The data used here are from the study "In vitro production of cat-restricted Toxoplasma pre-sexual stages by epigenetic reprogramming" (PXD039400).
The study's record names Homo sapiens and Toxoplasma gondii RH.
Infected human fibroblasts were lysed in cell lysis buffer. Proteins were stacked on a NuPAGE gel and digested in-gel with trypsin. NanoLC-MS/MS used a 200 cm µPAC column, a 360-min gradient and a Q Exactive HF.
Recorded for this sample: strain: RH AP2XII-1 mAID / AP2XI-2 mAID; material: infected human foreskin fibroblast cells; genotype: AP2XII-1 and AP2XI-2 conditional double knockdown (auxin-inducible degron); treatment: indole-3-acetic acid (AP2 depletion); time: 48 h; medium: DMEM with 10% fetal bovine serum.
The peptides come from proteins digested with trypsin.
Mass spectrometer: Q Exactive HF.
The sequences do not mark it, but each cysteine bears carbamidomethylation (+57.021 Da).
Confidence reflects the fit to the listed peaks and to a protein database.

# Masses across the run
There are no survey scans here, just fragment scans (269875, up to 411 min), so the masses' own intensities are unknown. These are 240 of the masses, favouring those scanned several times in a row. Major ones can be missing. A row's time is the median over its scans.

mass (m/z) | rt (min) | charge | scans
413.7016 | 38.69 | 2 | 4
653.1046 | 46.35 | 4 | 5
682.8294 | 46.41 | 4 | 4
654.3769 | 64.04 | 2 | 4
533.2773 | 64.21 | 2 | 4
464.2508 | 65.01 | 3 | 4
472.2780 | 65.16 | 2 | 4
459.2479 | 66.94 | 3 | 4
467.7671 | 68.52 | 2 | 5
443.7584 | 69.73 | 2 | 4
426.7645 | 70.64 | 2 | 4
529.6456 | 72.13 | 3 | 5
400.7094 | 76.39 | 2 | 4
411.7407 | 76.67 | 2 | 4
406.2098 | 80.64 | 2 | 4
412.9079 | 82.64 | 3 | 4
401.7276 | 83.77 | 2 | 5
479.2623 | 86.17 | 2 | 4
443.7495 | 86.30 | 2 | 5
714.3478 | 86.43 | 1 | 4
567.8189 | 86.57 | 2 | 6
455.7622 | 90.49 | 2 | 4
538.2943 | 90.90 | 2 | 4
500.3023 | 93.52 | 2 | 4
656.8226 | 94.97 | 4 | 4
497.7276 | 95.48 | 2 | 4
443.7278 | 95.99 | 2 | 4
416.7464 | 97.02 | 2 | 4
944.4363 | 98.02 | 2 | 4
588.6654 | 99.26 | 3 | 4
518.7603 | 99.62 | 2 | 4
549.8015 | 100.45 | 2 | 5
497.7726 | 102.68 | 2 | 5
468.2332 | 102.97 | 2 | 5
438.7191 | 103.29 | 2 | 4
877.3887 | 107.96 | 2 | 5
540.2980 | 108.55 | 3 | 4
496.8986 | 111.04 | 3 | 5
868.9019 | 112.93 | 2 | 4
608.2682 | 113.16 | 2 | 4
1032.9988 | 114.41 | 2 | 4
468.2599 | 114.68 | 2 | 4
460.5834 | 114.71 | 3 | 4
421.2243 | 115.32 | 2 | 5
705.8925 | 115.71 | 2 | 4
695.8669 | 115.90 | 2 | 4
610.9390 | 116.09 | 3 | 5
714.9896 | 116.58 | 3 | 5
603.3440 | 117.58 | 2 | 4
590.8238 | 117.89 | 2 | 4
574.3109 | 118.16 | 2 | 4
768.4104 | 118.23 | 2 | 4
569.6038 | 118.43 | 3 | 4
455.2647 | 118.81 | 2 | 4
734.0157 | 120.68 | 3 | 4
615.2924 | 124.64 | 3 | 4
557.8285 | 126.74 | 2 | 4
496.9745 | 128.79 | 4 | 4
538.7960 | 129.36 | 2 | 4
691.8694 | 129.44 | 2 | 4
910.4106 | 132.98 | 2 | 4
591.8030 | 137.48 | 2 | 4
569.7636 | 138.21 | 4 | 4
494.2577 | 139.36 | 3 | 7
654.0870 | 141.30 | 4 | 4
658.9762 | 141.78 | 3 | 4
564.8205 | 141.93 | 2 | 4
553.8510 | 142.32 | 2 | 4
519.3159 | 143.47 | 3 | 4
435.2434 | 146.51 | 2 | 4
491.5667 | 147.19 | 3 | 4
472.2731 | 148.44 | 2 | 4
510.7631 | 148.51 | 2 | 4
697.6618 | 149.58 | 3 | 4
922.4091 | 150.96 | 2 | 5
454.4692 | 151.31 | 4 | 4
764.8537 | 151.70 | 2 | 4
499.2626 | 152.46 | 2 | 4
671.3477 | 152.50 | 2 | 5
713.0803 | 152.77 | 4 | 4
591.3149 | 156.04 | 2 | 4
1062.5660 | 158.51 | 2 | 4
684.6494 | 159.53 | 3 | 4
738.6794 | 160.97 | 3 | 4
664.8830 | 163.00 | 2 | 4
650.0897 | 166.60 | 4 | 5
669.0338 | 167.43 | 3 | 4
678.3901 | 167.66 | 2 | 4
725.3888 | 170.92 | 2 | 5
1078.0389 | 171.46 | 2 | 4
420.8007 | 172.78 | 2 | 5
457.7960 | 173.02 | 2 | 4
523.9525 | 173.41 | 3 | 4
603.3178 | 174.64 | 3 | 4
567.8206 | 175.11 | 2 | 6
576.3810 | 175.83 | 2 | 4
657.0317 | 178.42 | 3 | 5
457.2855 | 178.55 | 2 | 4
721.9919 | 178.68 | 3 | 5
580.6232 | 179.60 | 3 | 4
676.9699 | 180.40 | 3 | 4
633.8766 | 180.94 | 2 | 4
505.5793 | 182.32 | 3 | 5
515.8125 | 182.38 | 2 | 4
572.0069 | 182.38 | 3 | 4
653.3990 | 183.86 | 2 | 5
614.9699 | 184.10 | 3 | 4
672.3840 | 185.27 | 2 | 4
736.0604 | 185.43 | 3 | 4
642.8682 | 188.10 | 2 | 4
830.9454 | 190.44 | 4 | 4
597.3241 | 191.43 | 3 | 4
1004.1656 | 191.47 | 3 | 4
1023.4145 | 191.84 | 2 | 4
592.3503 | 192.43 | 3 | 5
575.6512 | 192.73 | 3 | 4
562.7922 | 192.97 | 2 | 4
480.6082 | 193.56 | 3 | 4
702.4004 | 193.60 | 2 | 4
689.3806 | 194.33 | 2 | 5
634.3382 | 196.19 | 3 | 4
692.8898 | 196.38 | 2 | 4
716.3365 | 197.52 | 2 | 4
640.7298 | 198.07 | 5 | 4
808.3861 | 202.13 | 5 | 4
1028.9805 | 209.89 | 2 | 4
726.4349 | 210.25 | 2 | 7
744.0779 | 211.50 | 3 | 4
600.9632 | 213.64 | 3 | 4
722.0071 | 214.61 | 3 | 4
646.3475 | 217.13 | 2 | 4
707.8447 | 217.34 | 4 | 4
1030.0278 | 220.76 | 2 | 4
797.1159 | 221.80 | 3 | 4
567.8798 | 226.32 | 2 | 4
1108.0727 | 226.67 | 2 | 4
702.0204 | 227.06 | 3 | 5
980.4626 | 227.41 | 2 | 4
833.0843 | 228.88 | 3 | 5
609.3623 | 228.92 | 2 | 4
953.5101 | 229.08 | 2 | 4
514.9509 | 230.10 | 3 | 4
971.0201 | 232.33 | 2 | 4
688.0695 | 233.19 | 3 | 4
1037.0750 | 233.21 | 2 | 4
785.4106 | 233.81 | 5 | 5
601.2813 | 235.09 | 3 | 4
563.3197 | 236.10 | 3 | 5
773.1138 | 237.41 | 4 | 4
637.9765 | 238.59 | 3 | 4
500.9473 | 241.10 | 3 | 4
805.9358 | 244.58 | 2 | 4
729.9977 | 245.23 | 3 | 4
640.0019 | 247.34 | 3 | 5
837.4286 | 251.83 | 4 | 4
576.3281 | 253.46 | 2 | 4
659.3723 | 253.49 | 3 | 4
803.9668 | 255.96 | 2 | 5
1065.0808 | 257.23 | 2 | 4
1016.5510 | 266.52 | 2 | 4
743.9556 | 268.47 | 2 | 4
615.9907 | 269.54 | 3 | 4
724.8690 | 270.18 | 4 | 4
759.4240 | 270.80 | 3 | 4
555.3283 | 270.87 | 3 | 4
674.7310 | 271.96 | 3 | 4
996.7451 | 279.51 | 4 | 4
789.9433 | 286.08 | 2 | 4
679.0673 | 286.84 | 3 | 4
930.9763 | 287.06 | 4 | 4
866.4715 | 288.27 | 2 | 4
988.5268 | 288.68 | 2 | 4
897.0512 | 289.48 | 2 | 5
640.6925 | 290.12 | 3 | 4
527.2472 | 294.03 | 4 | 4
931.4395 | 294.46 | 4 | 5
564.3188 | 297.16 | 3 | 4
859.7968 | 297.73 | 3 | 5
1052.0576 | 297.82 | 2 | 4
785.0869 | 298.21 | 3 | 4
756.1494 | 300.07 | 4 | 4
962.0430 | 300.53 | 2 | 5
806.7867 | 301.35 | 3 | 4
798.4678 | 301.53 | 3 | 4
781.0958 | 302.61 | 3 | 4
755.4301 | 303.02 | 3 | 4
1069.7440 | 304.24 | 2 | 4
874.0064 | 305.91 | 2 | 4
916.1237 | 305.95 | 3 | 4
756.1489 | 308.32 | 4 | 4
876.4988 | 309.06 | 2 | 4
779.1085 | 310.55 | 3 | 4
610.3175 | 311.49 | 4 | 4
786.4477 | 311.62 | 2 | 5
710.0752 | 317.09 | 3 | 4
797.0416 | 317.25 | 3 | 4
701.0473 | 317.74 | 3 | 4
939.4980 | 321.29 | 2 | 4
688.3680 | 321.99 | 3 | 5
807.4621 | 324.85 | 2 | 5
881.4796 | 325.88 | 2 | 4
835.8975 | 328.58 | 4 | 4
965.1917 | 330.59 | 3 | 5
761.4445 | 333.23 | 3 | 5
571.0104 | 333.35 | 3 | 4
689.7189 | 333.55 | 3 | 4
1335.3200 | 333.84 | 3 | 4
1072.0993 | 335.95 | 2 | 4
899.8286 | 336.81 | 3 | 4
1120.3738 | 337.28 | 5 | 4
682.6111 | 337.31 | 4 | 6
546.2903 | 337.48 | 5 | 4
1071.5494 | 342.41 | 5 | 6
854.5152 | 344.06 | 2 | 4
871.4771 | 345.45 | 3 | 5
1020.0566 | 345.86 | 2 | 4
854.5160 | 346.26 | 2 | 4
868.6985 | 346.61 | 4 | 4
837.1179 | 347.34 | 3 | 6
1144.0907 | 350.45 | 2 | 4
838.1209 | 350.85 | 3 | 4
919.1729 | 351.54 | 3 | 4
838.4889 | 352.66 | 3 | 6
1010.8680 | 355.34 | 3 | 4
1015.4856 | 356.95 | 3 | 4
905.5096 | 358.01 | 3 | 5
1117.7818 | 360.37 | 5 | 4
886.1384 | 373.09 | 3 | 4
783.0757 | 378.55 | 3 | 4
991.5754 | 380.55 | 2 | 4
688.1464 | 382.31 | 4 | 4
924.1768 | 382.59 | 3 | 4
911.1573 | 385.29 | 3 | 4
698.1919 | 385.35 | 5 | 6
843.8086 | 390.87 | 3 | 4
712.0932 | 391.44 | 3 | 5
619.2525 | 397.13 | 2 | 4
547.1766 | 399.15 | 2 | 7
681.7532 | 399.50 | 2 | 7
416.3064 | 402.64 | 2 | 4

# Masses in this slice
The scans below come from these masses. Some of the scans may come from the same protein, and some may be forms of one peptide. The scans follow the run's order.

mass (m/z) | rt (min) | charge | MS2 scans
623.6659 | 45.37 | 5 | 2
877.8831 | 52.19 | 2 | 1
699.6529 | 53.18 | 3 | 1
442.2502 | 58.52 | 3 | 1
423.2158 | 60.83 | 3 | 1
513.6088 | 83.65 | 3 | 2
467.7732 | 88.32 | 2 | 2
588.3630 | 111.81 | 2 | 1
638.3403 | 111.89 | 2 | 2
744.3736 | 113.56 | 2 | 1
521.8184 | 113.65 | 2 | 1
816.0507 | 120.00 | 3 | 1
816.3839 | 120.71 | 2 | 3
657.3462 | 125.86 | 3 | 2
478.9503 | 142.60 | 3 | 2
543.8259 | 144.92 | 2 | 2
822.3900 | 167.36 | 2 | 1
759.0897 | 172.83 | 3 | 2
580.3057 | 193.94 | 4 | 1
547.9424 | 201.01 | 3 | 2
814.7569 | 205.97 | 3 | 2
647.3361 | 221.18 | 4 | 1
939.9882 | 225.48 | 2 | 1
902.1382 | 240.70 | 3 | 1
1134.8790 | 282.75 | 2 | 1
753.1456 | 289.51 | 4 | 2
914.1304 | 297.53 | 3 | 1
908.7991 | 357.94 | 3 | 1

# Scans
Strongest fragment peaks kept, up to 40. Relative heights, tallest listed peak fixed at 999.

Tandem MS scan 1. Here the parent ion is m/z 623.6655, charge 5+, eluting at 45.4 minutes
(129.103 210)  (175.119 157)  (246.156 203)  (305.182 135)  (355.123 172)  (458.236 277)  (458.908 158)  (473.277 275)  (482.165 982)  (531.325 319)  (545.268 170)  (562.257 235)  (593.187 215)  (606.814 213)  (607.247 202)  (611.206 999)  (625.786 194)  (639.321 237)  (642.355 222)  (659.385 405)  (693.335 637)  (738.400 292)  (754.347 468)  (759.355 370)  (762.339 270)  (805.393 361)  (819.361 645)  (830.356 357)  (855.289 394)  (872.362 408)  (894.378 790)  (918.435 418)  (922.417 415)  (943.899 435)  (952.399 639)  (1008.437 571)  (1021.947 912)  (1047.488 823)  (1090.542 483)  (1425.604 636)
Peptide: HGDGDEEDSVDRGEACEEGRPTENPASAK - low
From: DNA polymerase delta small subunit, putative (BN1205_021700, A0A0F7V1C5, Toxoplasma gondii), if the peptide is right
Fragment matches: y3 (305.182), y5 (473.277), y13++ (693.335), b5 (482.165), b6 (611.206), b8 (855.289), y1-H2O (129.103), b6-H2O (593.187), internal SVDR (458.236)

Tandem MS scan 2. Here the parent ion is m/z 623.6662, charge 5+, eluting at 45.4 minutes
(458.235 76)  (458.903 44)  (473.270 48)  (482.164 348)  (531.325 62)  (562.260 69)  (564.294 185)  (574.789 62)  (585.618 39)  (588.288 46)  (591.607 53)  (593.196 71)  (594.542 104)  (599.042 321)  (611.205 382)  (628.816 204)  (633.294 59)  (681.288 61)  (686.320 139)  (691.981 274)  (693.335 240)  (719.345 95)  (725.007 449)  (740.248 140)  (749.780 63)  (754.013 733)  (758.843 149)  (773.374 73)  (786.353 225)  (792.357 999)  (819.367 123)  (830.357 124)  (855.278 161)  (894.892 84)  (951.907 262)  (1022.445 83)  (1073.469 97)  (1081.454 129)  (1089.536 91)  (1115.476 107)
Peptide: HGDGDEEDSVDRGEACEEGRPTENPASAK - high
From: DNA polymerase delta small subunit, putative (BN1205_021700, A0A0F7V1C5, Toxoplasma gondii)
Fragment matches: y5 (473.270), y11++ (564.294), y12++ (628.816), y13++ (693.335), y19+++ (691.981), y20+++ (725.007), y21+++ (754.013), y22+++ (792.357), b5 (482.164), b6 (611.205), b7 (740.248), b8 (855.278), b14++ (749.780), b6-H2O (593.196), internal SVDR (458.235)

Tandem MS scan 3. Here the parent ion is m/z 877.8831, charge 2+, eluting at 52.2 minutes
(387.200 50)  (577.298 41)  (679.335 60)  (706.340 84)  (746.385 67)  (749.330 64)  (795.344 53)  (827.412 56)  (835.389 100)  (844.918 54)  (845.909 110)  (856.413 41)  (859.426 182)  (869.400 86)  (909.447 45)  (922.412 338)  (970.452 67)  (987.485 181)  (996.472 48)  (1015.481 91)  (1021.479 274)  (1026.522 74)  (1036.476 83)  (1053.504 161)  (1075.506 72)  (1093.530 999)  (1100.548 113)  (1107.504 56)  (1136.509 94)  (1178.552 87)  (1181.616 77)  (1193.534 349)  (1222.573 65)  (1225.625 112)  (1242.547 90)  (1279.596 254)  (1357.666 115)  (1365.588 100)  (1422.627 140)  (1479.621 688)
Peptide: FQGGGDGDVSEESDSLR - very high
From: DNA polymerase delta small subunit, putative (BN1205_021700, A0A0F7V1C5, Toxoplasma gondii)
Fragment matches: y5 (577.298), y6 (706.340), y7 (835.389), y8 (922.412), y9 (1021.479), y10 (1136.509), y11 (1193.534), y13 (1365.588), y15 (1479.621), y16-H2O++ (795.344)

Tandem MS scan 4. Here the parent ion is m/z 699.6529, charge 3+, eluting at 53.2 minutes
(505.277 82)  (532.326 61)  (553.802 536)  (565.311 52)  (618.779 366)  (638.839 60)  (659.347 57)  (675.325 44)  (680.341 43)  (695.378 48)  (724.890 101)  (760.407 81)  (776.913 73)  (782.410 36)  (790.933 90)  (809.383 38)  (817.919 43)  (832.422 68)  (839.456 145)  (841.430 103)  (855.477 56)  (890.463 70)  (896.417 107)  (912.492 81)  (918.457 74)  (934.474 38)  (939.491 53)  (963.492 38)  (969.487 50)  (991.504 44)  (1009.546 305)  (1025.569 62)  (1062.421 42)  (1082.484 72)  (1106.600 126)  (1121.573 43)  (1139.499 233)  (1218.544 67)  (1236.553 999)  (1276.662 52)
Peptide: AGESAASSSLPGGESEDFKDR - high
From: Microtubule-binding protein, putative (BN1205_001850, B6KHK8, Toxoplasma gondii)
Fragment matches: y4 (565.311), y5 (680.341), y6 (809.383), y7 (896.417), y9 (1082.484), y10 (1139.499), y11 (1236.553), y11++ (618.779), y12++ (675.325), y11-H2O (1218.544)

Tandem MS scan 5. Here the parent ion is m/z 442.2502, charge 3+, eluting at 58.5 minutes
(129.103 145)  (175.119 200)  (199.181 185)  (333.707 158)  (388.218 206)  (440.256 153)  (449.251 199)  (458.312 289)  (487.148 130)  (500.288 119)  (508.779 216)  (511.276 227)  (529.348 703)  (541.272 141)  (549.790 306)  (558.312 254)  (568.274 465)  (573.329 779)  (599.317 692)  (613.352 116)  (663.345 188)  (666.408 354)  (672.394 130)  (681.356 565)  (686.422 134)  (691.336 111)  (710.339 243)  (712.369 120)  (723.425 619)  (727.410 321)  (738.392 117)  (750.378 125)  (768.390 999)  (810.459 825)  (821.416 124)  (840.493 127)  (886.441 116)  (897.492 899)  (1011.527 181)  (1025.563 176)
Peptide: LLSNSSGHALLGR - very high
From: Rhoptry neck protein RON1 (BN1205_076110, B6KB66, Toxoplasma gondii)
Fragment matches: y1 (175.119), y4 (458.312), y5 (529.348), y6 (666.408), y6++ (333.707), y7 (723.425), y8 (810.459), y9 (897.492), y9++ (449.251), y10 (1011.527), y11++ (549.790), y11-NH3++ (541.272), a2 (199.181)

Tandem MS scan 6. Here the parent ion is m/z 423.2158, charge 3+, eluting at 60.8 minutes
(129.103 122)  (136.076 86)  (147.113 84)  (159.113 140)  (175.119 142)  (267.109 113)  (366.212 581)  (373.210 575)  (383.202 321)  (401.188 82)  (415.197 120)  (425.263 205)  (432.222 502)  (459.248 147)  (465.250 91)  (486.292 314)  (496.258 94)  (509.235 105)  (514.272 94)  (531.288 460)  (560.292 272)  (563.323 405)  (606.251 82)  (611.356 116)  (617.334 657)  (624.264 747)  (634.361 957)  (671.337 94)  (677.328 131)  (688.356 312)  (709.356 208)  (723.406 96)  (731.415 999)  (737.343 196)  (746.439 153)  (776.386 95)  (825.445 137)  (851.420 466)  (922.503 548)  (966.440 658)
Peptide: HELEDLVQER - very high
From: Microtubule-binding protein, putative (BN1205_001850, B6KHK8, Toxoplasma gondii)
Fragment matches: y1 (175.119), y3 (432.222), y4 (531.288), b2 (267.109), b4 (509.235), b5 (624.264), b6 (737.343), y3-NH3 (415.197), b5-H2O (606.251), a6 (709.356)
Probably mixed in: SVIDYQTHFR/3 at m/z 422.55, with y3 (459.248), y4 (560.292), y5 (688.356), y6 (851.420), y7 (966.440)

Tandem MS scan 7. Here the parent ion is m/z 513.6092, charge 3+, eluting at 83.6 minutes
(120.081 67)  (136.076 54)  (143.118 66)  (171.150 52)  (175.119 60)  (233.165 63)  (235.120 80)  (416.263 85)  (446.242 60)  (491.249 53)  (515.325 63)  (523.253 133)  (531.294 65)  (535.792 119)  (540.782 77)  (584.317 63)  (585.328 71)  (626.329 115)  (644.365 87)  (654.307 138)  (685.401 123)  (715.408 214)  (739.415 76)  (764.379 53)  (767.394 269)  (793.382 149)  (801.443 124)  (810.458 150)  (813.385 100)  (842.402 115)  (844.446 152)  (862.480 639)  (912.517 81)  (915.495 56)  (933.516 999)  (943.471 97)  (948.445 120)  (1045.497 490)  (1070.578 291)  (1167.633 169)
Peptide: AVSNPHAFALDQIR - very high
From: DNA polymerase delta small subunit, putative (BN1205_021700, A0A0F7V1C5, Toxoplasma gondii)
Fragment matches: y1 (175.119), y3 (416.263), y4 (531.294), y6 (715.408), y7 (862.480), y8 (933.516), y9 (1070.578), y9++ (535.792), y10 (1167.633), y10++ (584.317), a2 (143.118), internal PH (235.120), immonium F (120.081)

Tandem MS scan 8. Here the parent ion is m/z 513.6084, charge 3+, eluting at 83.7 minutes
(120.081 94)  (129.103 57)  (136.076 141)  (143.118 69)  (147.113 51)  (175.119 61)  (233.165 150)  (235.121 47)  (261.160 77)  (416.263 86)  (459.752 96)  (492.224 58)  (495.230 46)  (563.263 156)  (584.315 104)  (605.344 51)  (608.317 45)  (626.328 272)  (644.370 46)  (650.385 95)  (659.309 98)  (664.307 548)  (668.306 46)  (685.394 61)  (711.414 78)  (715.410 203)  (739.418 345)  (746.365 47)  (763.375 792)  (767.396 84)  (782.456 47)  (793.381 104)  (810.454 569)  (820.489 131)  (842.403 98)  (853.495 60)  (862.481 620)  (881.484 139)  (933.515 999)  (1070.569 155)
The same precursor as scan 7 and at about the same time. Shared peaks include that scan's y1, y3, y6, y7, y8, y9 and y10++.
Peptide: AVSNPHAFALDQIR - very high
From: DNA polymerase delta small subunit, putative (BN1205_021700, A0A0F7V1C5, Toxoplasma gondii)
Fragment matches: y1 (175.119), y3 (416.263), y5 (644.370), y6 (715.410), y7 (862.481), y8 (933.515), y9 (1070.569), y10++ (584.315), a2 (143.118), immonium F (120.081)

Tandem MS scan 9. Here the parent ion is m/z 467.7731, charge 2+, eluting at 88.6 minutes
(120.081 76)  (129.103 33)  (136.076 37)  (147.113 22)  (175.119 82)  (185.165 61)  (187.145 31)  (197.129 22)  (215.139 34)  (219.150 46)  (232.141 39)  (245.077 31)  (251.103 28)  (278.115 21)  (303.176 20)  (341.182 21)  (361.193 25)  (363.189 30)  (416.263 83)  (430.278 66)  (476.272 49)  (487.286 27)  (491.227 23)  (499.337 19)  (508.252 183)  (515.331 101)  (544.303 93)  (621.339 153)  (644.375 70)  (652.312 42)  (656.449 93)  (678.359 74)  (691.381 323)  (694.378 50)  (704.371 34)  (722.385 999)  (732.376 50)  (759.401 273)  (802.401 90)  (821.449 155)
Peptide: IVTIFEGR - very high
From: Rhoptry neck protein RON1 (BN1205_076110, B6KB66, Toxoplasma gondii)
Fragment matches: y1 (175.119), y2 (232.141), y4 (508.252), y5 (621.339), y6 (722.385), y7 (821.449), y4-NH3 (491.227), y6-H2O (704.371), a2 (185.165), internal TI-CO (187.145), internal TI-H2O (197.129), internal TI (215.139), immonium F (120.081)

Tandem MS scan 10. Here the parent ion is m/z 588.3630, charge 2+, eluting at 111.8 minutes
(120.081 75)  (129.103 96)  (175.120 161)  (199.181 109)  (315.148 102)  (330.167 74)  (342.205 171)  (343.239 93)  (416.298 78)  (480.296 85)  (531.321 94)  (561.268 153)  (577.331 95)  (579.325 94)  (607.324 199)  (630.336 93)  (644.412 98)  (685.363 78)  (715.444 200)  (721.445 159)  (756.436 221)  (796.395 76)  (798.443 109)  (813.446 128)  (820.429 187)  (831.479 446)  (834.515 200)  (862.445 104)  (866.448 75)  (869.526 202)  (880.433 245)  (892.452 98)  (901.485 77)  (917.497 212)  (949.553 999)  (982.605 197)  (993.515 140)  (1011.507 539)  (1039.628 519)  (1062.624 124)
Peptide: LLDLLQHPVK - very high
From: Rhoptry neck protein RON1 (BN1205_076110, B6KB66, Toxoplasma gondii)
Fragment matches: y3 (343.239), y4 (480.296), y6 (721.445), y7 (834.515), y8 (949.553), y9 (1062.624), b3 (342.205), y1-H2O (129.103), a2 (199.181)
Probably mixed in: HGLLNLSPIGR/2 at m/z 588.85, with y1 (175.120), y7 (756.436), y8 (869.526), y9 (982.605), y10 (1039.628)

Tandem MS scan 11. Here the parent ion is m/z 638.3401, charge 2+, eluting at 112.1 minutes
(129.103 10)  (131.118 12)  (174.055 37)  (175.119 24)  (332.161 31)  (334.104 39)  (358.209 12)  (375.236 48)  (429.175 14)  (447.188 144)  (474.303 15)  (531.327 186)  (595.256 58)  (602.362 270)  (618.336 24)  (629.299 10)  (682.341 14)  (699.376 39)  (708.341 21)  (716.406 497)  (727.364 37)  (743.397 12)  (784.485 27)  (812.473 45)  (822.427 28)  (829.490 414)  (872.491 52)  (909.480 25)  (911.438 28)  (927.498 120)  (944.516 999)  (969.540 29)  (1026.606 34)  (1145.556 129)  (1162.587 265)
Peptide: none found

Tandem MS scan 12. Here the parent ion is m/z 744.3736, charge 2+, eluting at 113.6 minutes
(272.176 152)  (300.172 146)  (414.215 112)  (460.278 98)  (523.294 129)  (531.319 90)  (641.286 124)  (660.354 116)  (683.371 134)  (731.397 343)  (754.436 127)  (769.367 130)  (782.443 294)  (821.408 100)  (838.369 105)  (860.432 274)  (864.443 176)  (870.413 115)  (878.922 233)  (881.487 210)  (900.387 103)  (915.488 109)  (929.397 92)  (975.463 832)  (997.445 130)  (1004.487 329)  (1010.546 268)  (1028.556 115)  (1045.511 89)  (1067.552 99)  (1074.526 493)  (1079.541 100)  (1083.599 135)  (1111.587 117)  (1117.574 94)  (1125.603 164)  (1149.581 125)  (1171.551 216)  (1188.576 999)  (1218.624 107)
Peptide: LWNVDEAEAAEIK - very high
From: Microtubule-binding protein, putative (BN1205_001850, B6KHK8, Toxoplasma gondii)
Fragment matches: y4 (460.278), y5 (531.319), y6 (660.354), y7 (731.397), y8 (860.432), y9 (975.463), y10 (1074.526), y11 (1188.576), b2 (300.172), b3 (414.215), y11-NH3 (1171.551), a2 (272.176)

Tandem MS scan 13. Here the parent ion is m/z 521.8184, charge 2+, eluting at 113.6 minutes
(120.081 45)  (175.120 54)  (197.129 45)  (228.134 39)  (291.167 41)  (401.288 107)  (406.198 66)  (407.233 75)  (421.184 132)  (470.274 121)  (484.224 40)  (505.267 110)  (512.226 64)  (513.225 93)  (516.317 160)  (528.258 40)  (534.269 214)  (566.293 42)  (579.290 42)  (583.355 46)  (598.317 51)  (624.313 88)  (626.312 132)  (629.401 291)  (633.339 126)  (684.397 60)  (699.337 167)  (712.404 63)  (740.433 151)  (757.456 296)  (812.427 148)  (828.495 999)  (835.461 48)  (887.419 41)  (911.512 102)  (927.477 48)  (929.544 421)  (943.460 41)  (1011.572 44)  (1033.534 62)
Peptide: LTAQIDILR - very high
From: Microtubule-binding protein, putative (BN1205_001850, B6KHK8, Toxoplasma gondii)
Fragment matches: y1 (175.120), y3 (401.288), y4 (516.317), y5 (629.401), y6 (757.456), y7 (828.495), y8 (929.544), y6-NH3 (740.433), b2-H2O (197.129)

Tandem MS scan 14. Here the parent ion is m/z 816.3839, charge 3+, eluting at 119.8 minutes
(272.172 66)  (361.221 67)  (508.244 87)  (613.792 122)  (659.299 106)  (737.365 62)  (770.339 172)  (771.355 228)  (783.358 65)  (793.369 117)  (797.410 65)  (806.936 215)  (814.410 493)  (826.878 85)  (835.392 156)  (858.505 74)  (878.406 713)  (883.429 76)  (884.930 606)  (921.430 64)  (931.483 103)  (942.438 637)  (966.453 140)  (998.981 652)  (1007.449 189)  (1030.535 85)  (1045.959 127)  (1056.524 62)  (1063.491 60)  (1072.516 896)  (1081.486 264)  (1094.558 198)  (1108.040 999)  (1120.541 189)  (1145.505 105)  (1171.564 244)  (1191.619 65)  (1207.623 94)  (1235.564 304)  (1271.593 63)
Peptide: ACAFLDVQSIDRAPQDEEEPR with an M+1 precursor - very high
From: Rhoptry neck protein RON1 (BN1205_076110, B6KB66, Toxoplasma gondii)
Fragment matches: y2 (272.172), y5 (659.299), y10++ (613.792), y13++ (771.355), y14++ (835.392), y15++ (884.930), y16++ (942.438), y17++ (998.981), y18++ (1072.516), y19++ (1108.040), y14-NH3++ (826.878)

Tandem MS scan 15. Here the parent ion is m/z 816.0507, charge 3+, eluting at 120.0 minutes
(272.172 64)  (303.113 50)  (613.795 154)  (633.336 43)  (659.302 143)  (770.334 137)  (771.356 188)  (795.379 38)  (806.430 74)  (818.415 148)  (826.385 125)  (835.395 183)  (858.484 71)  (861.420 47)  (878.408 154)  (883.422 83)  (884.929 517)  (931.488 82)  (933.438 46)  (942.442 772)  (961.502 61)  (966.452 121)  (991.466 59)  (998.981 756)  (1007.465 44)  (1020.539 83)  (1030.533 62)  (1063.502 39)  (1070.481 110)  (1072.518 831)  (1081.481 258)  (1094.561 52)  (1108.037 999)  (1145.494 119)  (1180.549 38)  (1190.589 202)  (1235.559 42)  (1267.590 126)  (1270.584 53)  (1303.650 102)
Peptide: ACAFLDVQSIDRAPQDEEEPR - very high
From: Rhoptry neck protein RON1 (BN1205_076110, B6KB66, Toxoplasma gondii)
Fragment matches: y2 (272.172), y5 (659.302), y9 (1070.481), y10++ (613.795), y14++ (835.395), y15++ (884.929), y16++ (942.442), y17++ (998.981), y18++ (1072.518), y19++ (1108.037), b3 (303.113), y14-H2O++ (826.385), y16-H2O++ (933.438)

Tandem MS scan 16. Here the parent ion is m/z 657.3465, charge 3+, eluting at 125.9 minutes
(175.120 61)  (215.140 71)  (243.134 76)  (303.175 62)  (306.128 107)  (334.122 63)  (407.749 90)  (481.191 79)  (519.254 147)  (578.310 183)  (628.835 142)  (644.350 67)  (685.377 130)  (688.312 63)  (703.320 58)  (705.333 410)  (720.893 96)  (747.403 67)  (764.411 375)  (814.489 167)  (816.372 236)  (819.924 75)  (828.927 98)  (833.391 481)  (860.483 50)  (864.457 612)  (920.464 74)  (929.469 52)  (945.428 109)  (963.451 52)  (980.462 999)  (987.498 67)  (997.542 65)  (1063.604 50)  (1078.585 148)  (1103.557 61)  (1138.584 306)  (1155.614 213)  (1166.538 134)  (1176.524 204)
Peptide: LEAESALTPEDLEQLRR - very high
From: DNA polymerase delta small subunit, putative (BN1205_021700, A0A0F7V1C5, Toxoplasma gondii)
Fragment matches: y1 (175.120), y6 (814.489), y6++ (407.749), y9 (1155.614), y9++ (578.310), y10++ (628.835), y11++ (685.377), y12++ (720.893), y13++ (764.411), y14++ (828.927), y15++ (864.457), b2 (243.134), y9-NH3 (1138.584), y14-H2O++ (819.924), y16-NH3++ (920.464), a2 (215.140)
Probably mixed in: M(+15.99)WFQWSEQR/2 at m/z 657.29, with b2 (334.122), b3 (481.191), y4 (519.254), y5 (705.333), y6 (833.391), y7 (980.462), y8 (1166.538)

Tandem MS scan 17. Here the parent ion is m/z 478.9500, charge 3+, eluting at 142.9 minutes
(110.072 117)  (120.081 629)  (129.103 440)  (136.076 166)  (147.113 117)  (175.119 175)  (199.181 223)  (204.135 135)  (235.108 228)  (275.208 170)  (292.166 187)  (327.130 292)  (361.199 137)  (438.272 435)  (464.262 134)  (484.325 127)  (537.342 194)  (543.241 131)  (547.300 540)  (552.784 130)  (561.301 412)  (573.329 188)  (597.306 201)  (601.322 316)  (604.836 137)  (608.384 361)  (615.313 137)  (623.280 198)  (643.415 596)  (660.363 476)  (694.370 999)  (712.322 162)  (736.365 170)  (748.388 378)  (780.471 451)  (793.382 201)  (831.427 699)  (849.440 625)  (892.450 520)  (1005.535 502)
Peptide: ILLDEAHGLGVLGK - high
From: serine C-palmitoyltransferase (BN1205_084390, B9PTE5, Toxoplasma gondii)
Fragment matches: y1 (147.113), y2 (204.135), y7 (643.415), y8 (780.471), y12++ (604.836), b8 (849.440), y1-H2O (129.103), a2 (199.181), immonium H (110.072)

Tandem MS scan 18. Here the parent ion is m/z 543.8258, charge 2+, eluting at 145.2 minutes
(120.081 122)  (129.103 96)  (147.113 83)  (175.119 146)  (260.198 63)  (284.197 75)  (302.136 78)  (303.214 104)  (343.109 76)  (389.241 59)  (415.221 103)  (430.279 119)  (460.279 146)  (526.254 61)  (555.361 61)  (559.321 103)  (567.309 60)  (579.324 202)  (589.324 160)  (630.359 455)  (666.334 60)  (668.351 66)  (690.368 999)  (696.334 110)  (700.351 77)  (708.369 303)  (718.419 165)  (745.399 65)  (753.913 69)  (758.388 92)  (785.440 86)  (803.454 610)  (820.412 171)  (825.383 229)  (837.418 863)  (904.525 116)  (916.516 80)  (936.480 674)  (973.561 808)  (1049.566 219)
Peptide: LGLLTEALEK - very high
From: Microtubule-binding protein, putative (BN1205_001850, B6KHK8, Toxoplasma gondii)
Fragment matches: y1 (147.113), y3 (389.241), y4 (460.279), y5 (589.324), y6 (690.368), y7 (803.454), y9 (973.561), b3 (284.197), y1-H2O (129.103), y7-H2O (785.440), internal TEA (302.136), internal LTEA (415.221)

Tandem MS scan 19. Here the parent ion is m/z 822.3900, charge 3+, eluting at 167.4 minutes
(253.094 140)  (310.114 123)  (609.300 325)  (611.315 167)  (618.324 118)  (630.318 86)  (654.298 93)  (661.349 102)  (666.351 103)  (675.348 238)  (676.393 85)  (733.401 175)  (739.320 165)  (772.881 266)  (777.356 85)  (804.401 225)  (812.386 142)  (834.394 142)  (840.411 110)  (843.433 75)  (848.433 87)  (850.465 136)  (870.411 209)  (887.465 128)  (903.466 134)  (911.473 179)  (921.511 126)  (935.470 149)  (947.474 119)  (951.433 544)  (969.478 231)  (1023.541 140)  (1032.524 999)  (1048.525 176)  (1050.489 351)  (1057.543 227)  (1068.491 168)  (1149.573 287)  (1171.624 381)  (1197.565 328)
Peptide: unidentified

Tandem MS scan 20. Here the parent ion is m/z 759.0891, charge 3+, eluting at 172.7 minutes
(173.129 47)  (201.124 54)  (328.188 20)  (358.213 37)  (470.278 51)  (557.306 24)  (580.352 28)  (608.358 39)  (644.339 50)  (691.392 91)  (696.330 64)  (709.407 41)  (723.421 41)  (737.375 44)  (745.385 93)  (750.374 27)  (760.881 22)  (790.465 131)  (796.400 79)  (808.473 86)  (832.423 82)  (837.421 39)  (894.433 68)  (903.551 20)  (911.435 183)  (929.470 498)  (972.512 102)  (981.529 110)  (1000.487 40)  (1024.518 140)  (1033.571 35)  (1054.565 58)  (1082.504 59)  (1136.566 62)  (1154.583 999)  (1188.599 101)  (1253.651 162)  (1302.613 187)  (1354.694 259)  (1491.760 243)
Peptide: TVIPIFIHTVPQPSTSSPPTR - very high
From: Microtubule-binding protein, putative (BN1205_001850, B6KHK8, Toxoplasma gondii)
Fragment matches: y4 (470.278), y5 (557.306), y6 (644.339), y7 (745.385), y8 (832.423), y9 (929.470), y11 (1154.583), y12 (1253.651), y13 (1354.694), y14 (1491.760), y18++ (981.529), b2 (201.124), y11-H2O (1136.566), y14-H2O++ (737.375), b8-H2O (903.551), a2 (173.129), internal PIF (358.213), internal PIFIH (608.358), internal PIFIHT (709.407)

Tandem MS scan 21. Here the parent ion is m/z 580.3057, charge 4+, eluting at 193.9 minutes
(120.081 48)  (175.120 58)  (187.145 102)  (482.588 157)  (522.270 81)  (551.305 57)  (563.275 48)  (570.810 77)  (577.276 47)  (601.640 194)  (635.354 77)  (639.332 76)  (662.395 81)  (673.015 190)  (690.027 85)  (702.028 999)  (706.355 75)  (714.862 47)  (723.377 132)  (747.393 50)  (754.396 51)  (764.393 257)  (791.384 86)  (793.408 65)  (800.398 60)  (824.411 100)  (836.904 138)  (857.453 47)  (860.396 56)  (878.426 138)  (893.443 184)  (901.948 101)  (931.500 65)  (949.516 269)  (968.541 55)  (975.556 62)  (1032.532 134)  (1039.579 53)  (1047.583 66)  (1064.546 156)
Peptide: TLSTILEDLRGNSTLDEERR - high
From: Microtubule-binding protein, putative (BN1205_001850, B6KHK8, Toxoplasma gondii)
Fragment matches: y1 (175.120), y12++ (723.377), y12+++ (482.588), y15++ (901.948), y15+++ (601.640), y16+++ (639.332), y17+++ (673.015), y18+++ (702.028), y6-NH3 (800.398), y12-NH3++ (714.862), y14-NH3++ (836.904), y15-NH3++ (893.443), b9-H2O (968.541), a2 (187.145)
Probably mixed in: RFGFAPDSVELFAER/3 at m/z 580.96, with y4 (522.270), y5 (635.354), y6 (764.393), b7 (791.384)

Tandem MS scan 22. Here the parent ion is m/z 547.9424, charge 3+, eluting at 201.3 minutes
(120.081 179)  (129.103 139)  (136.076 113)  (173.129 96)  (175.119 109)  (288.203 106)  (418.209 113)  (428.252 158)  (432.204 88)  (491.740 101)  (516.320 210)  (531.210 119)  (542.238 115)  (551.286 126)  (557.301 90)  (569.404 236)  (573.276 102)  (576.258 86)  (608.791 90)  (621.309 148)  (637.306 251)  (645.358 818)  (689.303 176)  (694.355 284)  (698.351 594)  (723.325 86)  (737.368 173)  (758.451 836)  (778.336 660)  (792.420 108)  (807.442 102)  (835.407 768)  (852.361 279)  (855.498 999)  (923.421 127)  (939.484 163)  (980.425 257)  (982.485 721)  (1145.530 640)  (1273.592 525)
Peptide: APSLGAYFHFEQFK - very high
From: Microtubule-binding protein, putative (BN1205_001850, B6KHK8, Toxoplasma gondii)
Fragment matches: y4 (551.286), y5 (698.351), y6 (835.407), y6++ (418.209), y7 (982.485), y7++ (491.740), y8 (1145.530), y8++ (573.276), y9++ (608.791), y10 (1273.592), y10++ (637.306), y12++ (737.368), y1-H2O (129.103), internal FHF (432.204), internal HFEQ (542.238), immonium F (120.081), immonium Y (136.076)

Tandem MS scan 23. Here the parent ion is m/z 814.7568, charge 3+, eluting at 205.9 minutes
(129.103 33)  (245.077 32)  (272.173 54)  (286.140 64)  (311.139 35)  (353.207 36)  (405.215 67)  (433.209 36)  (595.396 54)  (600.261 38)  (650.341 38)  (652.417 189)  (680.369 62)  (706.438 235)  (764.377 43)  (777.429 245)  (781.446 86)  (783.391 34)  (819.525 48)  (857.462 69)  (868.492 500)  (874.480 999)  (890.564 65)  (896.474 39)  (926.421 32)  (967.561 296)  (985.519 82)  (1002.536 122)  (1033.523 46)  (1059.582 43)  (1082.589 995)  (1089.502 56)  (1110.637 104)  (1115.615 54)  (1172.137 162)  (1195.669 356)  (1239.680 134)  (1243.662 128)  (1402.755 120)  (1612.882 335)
Peptide: GLSLVEDQLDEQLQPPSGVVYR - high
From: Microtubule-binding protein, putative (BN1205_001850, B6KHK8, Toxoplasma gondii)
Fragment matches: y6 (680.369), y7 (777.429), y8 (874.480), y9 (1002.536), y10 (1115.615), y11 (1243.662), y8-NH3 (857.462), y9-NH3 (985.519)

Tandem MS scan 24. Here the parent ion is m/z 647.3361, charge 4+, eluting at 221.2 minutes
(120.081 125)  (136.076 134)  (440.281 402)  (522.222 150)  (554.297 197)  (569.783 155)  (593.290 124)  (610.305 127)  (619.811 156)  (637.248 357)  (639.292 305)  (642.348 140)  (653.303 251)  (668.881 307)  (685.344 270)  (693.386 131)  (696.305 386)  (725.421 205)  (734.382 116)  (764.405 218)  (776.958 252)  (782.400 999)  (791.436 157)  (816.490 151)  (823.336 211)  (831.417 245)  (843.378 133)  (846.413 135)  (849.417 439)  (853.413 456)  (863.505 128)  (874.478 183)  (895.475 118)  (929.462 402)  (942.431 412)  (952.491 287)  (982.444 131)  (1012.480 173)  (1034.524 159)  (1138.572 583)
Peptide: KFELEGVACTTVIPVVFPHDGDR - low
From: serine C-palmitoyltransferase (BN1205_084390, B9PTE5, Toxoplasma gondii), if the peptide is right
Fragment matches: y6 (696.305), y7 (843.378), y8 (942.431), y10 (1138.572), y10++ (569.783), b8 (874.478), b14-H2O++ (764.405), immonium F (120.081)

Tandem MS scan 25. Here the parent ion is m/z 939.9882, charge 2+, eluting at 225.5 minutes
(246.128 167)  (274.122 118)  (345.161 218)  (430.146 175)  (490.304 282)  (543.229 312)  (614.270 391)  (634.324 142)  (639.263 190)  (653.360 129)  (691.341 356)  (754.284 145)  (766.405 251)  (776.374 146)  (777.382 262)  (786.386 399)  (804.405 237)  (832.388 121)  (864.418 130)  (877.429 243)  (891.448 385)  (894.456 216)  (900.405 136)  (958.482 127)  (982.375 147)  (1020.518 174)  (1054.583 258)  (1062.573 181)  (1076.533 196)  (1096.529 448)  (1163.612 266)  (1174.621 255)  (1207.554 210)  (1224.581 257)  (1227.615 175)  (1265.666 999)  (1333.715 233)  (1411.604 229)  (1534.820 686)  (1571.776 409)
Peptide: CLAPTAPDSLSLYPFVK - moderate
From: DNA polymerase delta small subunit, putative (BN1205_021700, A0A0F7V1C5, Toxoplasma gondii), if the peptide is right
Fragment matches: y4 (490.304), y5 (653.360), y11 (1265.666), y14 (1534.820), b2 (274.122), b3 (345.161), a2 (246.128)

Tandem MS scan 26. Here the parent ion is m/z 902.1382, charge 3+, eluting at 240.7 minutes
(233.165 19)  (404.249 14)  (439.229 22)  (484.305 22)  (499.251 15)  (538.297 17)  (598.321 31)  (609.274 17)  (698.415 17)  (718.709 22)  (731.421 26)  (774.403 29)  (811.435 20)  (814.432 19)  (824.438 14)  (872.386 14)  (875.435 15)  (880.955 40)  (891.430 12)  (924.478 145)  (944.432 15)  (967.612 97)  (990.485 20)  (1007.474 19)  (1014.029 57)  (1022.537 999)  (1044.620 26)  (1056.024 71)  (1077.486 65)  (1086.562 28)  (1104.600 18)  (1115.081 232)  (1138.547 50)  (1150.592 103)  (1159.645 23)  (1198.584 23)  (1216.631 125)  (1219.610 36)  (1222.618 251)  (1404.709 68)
Peptide: FIGSAGQPVSNVCAFSDLRPLEALR - high
From: DNA polymerase delta small subunit, putative (BN1205_021700, A0A0F7V1C5, Toxoplasma gondii)
Fragment matches: y6 (698.415), y8 (967.612), y8++ (484.305), y13++ (774.403), y15++ (880.955), y16++ (924.478), y18++ (1022.537), y19++ (1086.562), y20++ (1115.081), y21++ (1150.592), y23++ (1222.618), y18-NH3++ (1014.029), a2 (233.165)

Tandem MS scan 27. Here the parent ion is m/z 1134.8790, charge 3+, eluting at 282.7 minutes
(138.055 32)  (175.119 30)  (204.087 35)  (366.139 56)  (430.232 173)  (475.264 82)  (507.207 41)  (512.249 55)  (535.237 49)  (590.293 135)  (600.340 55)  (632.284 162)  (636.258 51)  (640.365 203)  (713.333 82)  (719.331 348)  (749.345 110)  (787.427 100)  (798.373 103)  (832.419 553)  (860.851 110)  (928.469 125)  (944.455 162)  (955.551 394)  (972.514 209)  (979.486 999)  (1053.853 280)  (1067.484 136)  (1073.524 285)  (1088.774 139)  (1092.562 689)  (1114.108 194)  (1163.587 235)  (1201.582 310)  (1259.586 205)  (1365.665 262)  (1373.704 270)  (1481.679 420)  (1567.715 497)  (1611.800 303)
Peptide: EYLDDIQVQATPNSFLSDSDALFLEDQTAR with an M+1 precursor - moderate
From: DNA polymerase delta small subunit, putative (BN1205_021700, A0A0F7V1C5, Toxoplasma gondii), if the peptide is right
Fragment matches: y1 (175.119), y4 (475.264), y5 (590.293), y6 (719.331), y7 (832.419), y8 (979.486), y9 (1092.562), y10 (1163.587), y12 (1365.665), y14 (1567.715), b5 (636.258), b6 (749.345), b11-NH3 (1259.586), internal YLDD (507.207)

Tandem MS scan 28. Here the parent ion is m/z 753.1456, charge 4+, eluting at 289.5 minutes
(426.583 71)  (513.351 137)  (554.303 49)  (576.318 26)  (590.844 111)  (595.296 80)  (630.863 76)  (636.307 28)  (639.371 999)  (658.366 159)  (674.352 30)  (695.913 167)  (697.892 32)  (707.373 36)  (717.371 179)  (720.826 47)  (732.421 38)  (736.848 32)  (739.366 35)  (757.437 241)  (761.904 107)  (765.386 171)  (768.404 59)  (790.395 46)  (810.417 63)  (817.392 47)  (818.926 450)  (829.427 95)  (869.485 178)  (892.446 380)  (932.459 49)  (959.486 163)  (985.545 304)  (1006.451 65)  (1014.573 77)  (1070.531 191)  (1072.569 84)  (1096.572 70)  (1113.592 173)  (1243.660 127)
Peptide: LREFLQNLHLEENM(+15.99)LQDIVQNIQR - high
From: Microtubule-binding protein, putative (BN1205_001850, B6KHK8, Toxoplasma gondii)
Fragment matches: y5 (658.366), y6 (757.437), y8 (985.545), y9 (1113.592), b8 (1014.573), b9++ (576.318), b12++ (761.904), b13++ (818.926), b14++ (892.446), b14+++ (595.296), b17++ (1070.531), y9-NH3 (1096.572), b13-NH3++ (810.417)

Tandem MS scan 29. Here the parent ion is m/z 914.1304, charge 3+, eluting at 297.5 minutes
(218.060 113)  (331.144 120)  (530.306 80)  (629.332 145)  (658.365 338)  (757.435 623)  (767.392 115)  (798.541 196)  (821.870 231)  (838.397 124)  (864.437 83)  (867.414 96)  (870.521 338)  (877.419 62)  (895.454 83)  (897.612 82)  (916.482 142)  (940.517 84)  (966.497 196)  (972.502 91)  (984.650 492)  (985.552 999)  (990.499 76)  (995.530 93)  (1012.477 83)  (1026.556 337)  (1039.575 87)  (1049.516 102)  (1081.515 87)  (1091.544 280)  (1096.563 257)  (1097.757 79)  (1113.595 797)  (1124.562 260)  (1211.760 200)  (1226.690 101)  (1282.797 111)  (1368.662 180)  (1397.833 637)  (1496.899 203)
Against scan 28, this peptide measures about 269.18 Da lighter. Recurring here: scan 28's y5, y6, y8 and y9.
Peptide: EFLQNLHLEENM(+15.99)LQDIVQNIQR - high
From: Microtubule-binding protein, putative (BN1205_001850, B6KHK8, Toxoplasma gondii)
Fragment matches: y4 (530.306), y5 (658.365), y6 (757.435), y7 (870.521), y8 (985.552), y9 (1113.595), y10 (1226.690), b8 (995.530), b9 (1124.562), y9-NH3 (1096.563), b7-H2O (864.437)
Probably mixed in: GCIVDANLSVLNLVIVK/2 at m/z 914.03, with b2 (218.060), b3 (331.144), y8 (897.612), y9 (984.650), y13 (1397.833)

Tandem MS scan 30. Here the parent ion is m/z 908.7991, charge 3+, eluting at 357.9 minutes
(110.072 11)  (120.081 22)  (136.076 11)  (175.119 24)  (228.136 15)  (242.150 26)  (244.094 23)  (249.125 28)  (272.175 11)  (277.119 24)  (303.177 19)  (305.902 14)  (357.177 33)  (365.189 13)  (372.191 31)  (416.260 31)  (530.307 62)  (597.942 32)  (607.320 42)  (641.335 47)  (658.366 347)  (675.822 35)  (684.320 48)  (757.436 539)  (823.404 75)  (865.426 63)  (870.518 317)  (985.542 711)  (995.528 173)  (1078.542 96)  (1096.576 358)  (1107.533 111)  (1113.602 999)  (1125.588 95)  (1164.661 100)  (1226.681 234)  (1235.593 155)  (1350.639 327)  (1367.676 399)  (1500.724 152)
Relative to scan 29, this peptide measures about 15.99 Da lighter. Recurring here: scan 29's b8, y4, y5, y6, y7, y8, y9 and y10.
Peptide: EFLQNLHLEENMLQDIVQNIQR - very high
From: Microtubule-binding protein, putative (BN1205_001850, B6KHK8, Toxoplasma gondii)
Fragment matches: y1 (175.119), y2 (303.177), y3 (416.260), y4 (530.307), y5 (658.366), y6 (757.436), y7 (870.518), y8 (985.542), y9 (1113.602), y10 (1226.681), y14++ (865.426), b2 (277.119), b8 (995.528), b11 (1367.676), b11++ (684.320), y5-NH3 (641.335), y9-NH3 (1096.576), b3-H2O (372.191), b9-NH3 (1107.533), b10-H2O (1235.593), b11-NH3 (1350.639), b11-NH3++ (675.822), a2 (249.125), internal NL (228.136), internal LQ (242.150), internal EN (244.094), internal LQD (357.177), immonium H (110.072), immonium F (120.081)

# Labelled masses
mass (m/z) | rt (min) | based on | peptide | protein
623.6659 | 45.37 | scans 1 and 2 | HGDGDEEDSVDRGEACEEGRPTENPASAK | DNA polymerase delta small subunit, putative (A0A0F7V1C5)
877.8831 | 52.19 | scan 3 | FQGGGDGDVSEESDSLR | DNA polymerase delta small subunit, putative (A0A0F7V1C5)
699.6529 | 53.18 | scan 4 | AGESAASSSLPGGESEDFKDR | Microtubule-binding protein, putative (B6KHK8)
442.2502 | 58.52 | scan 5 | LLSNSSGHALLGR | Rhoptry neck protein RON1 (B6KB66)
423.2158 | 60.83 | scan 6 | HELEDLVQER | Microtubule-binding protein, putative (B6KHK8)
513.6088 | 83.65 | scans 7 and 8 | AVSNPHAFALDQIR | DNA polymerase delta small subunit, putative (A0A0F7V1C5)
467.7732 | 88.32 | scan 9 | IVTIFEGR | Rhoptry neck protein RON1 (B6KB66)
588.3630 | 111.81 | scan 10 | LLDLLQHPVK | Rhoptry neck protein RON1 (B6KB66)
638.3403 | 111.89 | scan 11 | unassigned | -
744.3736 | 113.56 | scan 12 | LWNVDEAEAAEIK | Microtubule-binding protein, putative (B6KHK8)
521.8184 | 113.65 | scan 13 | LTAQIDILR | Microtubule-binding protein, putative (B6KHK8)
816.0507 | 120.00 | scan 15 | ACAFLDVQSIDRAPQDEEEPR | Rhoptry neck protein RON1 (B6KB66)
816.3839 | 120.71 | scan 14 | ACAFLDVQSIDRAPQDEEEPR with an M+1 precursor | Rhoptry neck protein RON1 (B6KB66)
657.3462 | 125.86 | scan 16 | LEAESALTPEDLEQLRR | DNA polymerase delta small subunit, putative (A0A0F7V1C5)
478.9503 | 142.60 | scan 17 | ILLDEAHGLGVLGK | serine C-palmitoyltransferase (B9PTE5)
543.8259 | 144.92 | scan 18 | LGLLTEALEK | Microtubule-binding protein, putative (B6KHK8)
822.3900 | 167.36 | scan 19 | unassigned | -
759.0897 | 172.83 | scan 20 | TVIPIFIHTVPQPSTSSPPTR | Microtubule-binding protein, putative (B6KHK8)
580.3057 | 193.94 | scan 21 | TLSTILEDLRGNSTLDEERR | Microtubule-binding protein, putative (B6KHK8)
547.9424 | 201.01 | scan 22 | APSLGAYFHFEQFK | Microtubule-binding protein, putative (B6KHK8)
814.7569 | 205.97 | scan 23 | GLSLVEDQLDEQLQPPSGVVYR | Microtubule-binding protein, putative (B6KHK8)
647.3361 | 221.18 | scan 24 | KFELEGVACTTVIPVVFPHDGDR (uncertain) | serine C-palmitoyltransferase (B9PTE5), if the peptide is right
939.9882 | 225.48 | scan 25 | CLAPTAPDSLSLYPFVK (uncertain) | DNA polymerase delta small subunit, putative (A0A0F7V1C5), if the peptide is right
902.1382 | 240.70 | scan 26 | FIGSAGQPVSNVCAFSDLRPLEALR | DNA polymerase delta small subunit, putative (A0A0F7V1C5)
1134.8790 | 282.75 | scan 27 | EYLDDIQVQATPNSFLSDSDALFLEDQTAR with an M+1 precursor (uncertain) | DNA polymerase delta small subunit, putative (A0A0F7V1C5), if the peptide is right
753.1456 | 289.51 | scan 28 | LREFLQNLHLEENM(+15.99)LQDIVQNIQR | Microtubule-binding protein, putative (B6KHK8)
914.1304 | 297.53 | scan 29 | EFLQNLHLEENM(+15.99)LQDIVQNIQR | Microtubule-binding protein, putative (B6KHK8)
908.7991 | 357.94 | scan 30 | EFLQNLHLEENMLQDIVQNIQR | Microtubule-binding protein, putative (B6KHK8)

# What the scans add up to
- Scans 2, 3, 7, 8, 16 and 26: 5 peptides of DNA polymerase delta small subunit, putative (BN1205_021700, A0A0F7V1C5, Toxoplasma gondii). These scans cover residues 28-44, 49-65, 70-98 and 465-503 of its 614 residues. Scans 1, 25 and 27 may belong here too.
- Scans 4, 6, 12, 13, 18, 20, 21, 22, 23, 28, 29 and 30: 11 peptides of Microtubule-binding protein, putative (BN1205_001850, B6KHK8, Toxoplasma gondii). These scans cover residues 105-125, 130-142, 166-174, 212-233, 301-310, 329-352, 404-424, 553-562, 603-616 and 708-727 of its 838 residues.
- Scans 5, 9, 10, 14 and 15: 4 peptides of Rhoptry neck protein RON1 (BN1205_076110, B6KB66, Toxoplasma gondii). These scans cover residues 233-245, 369-389, 409-418 and 496-503 of its 538 residues.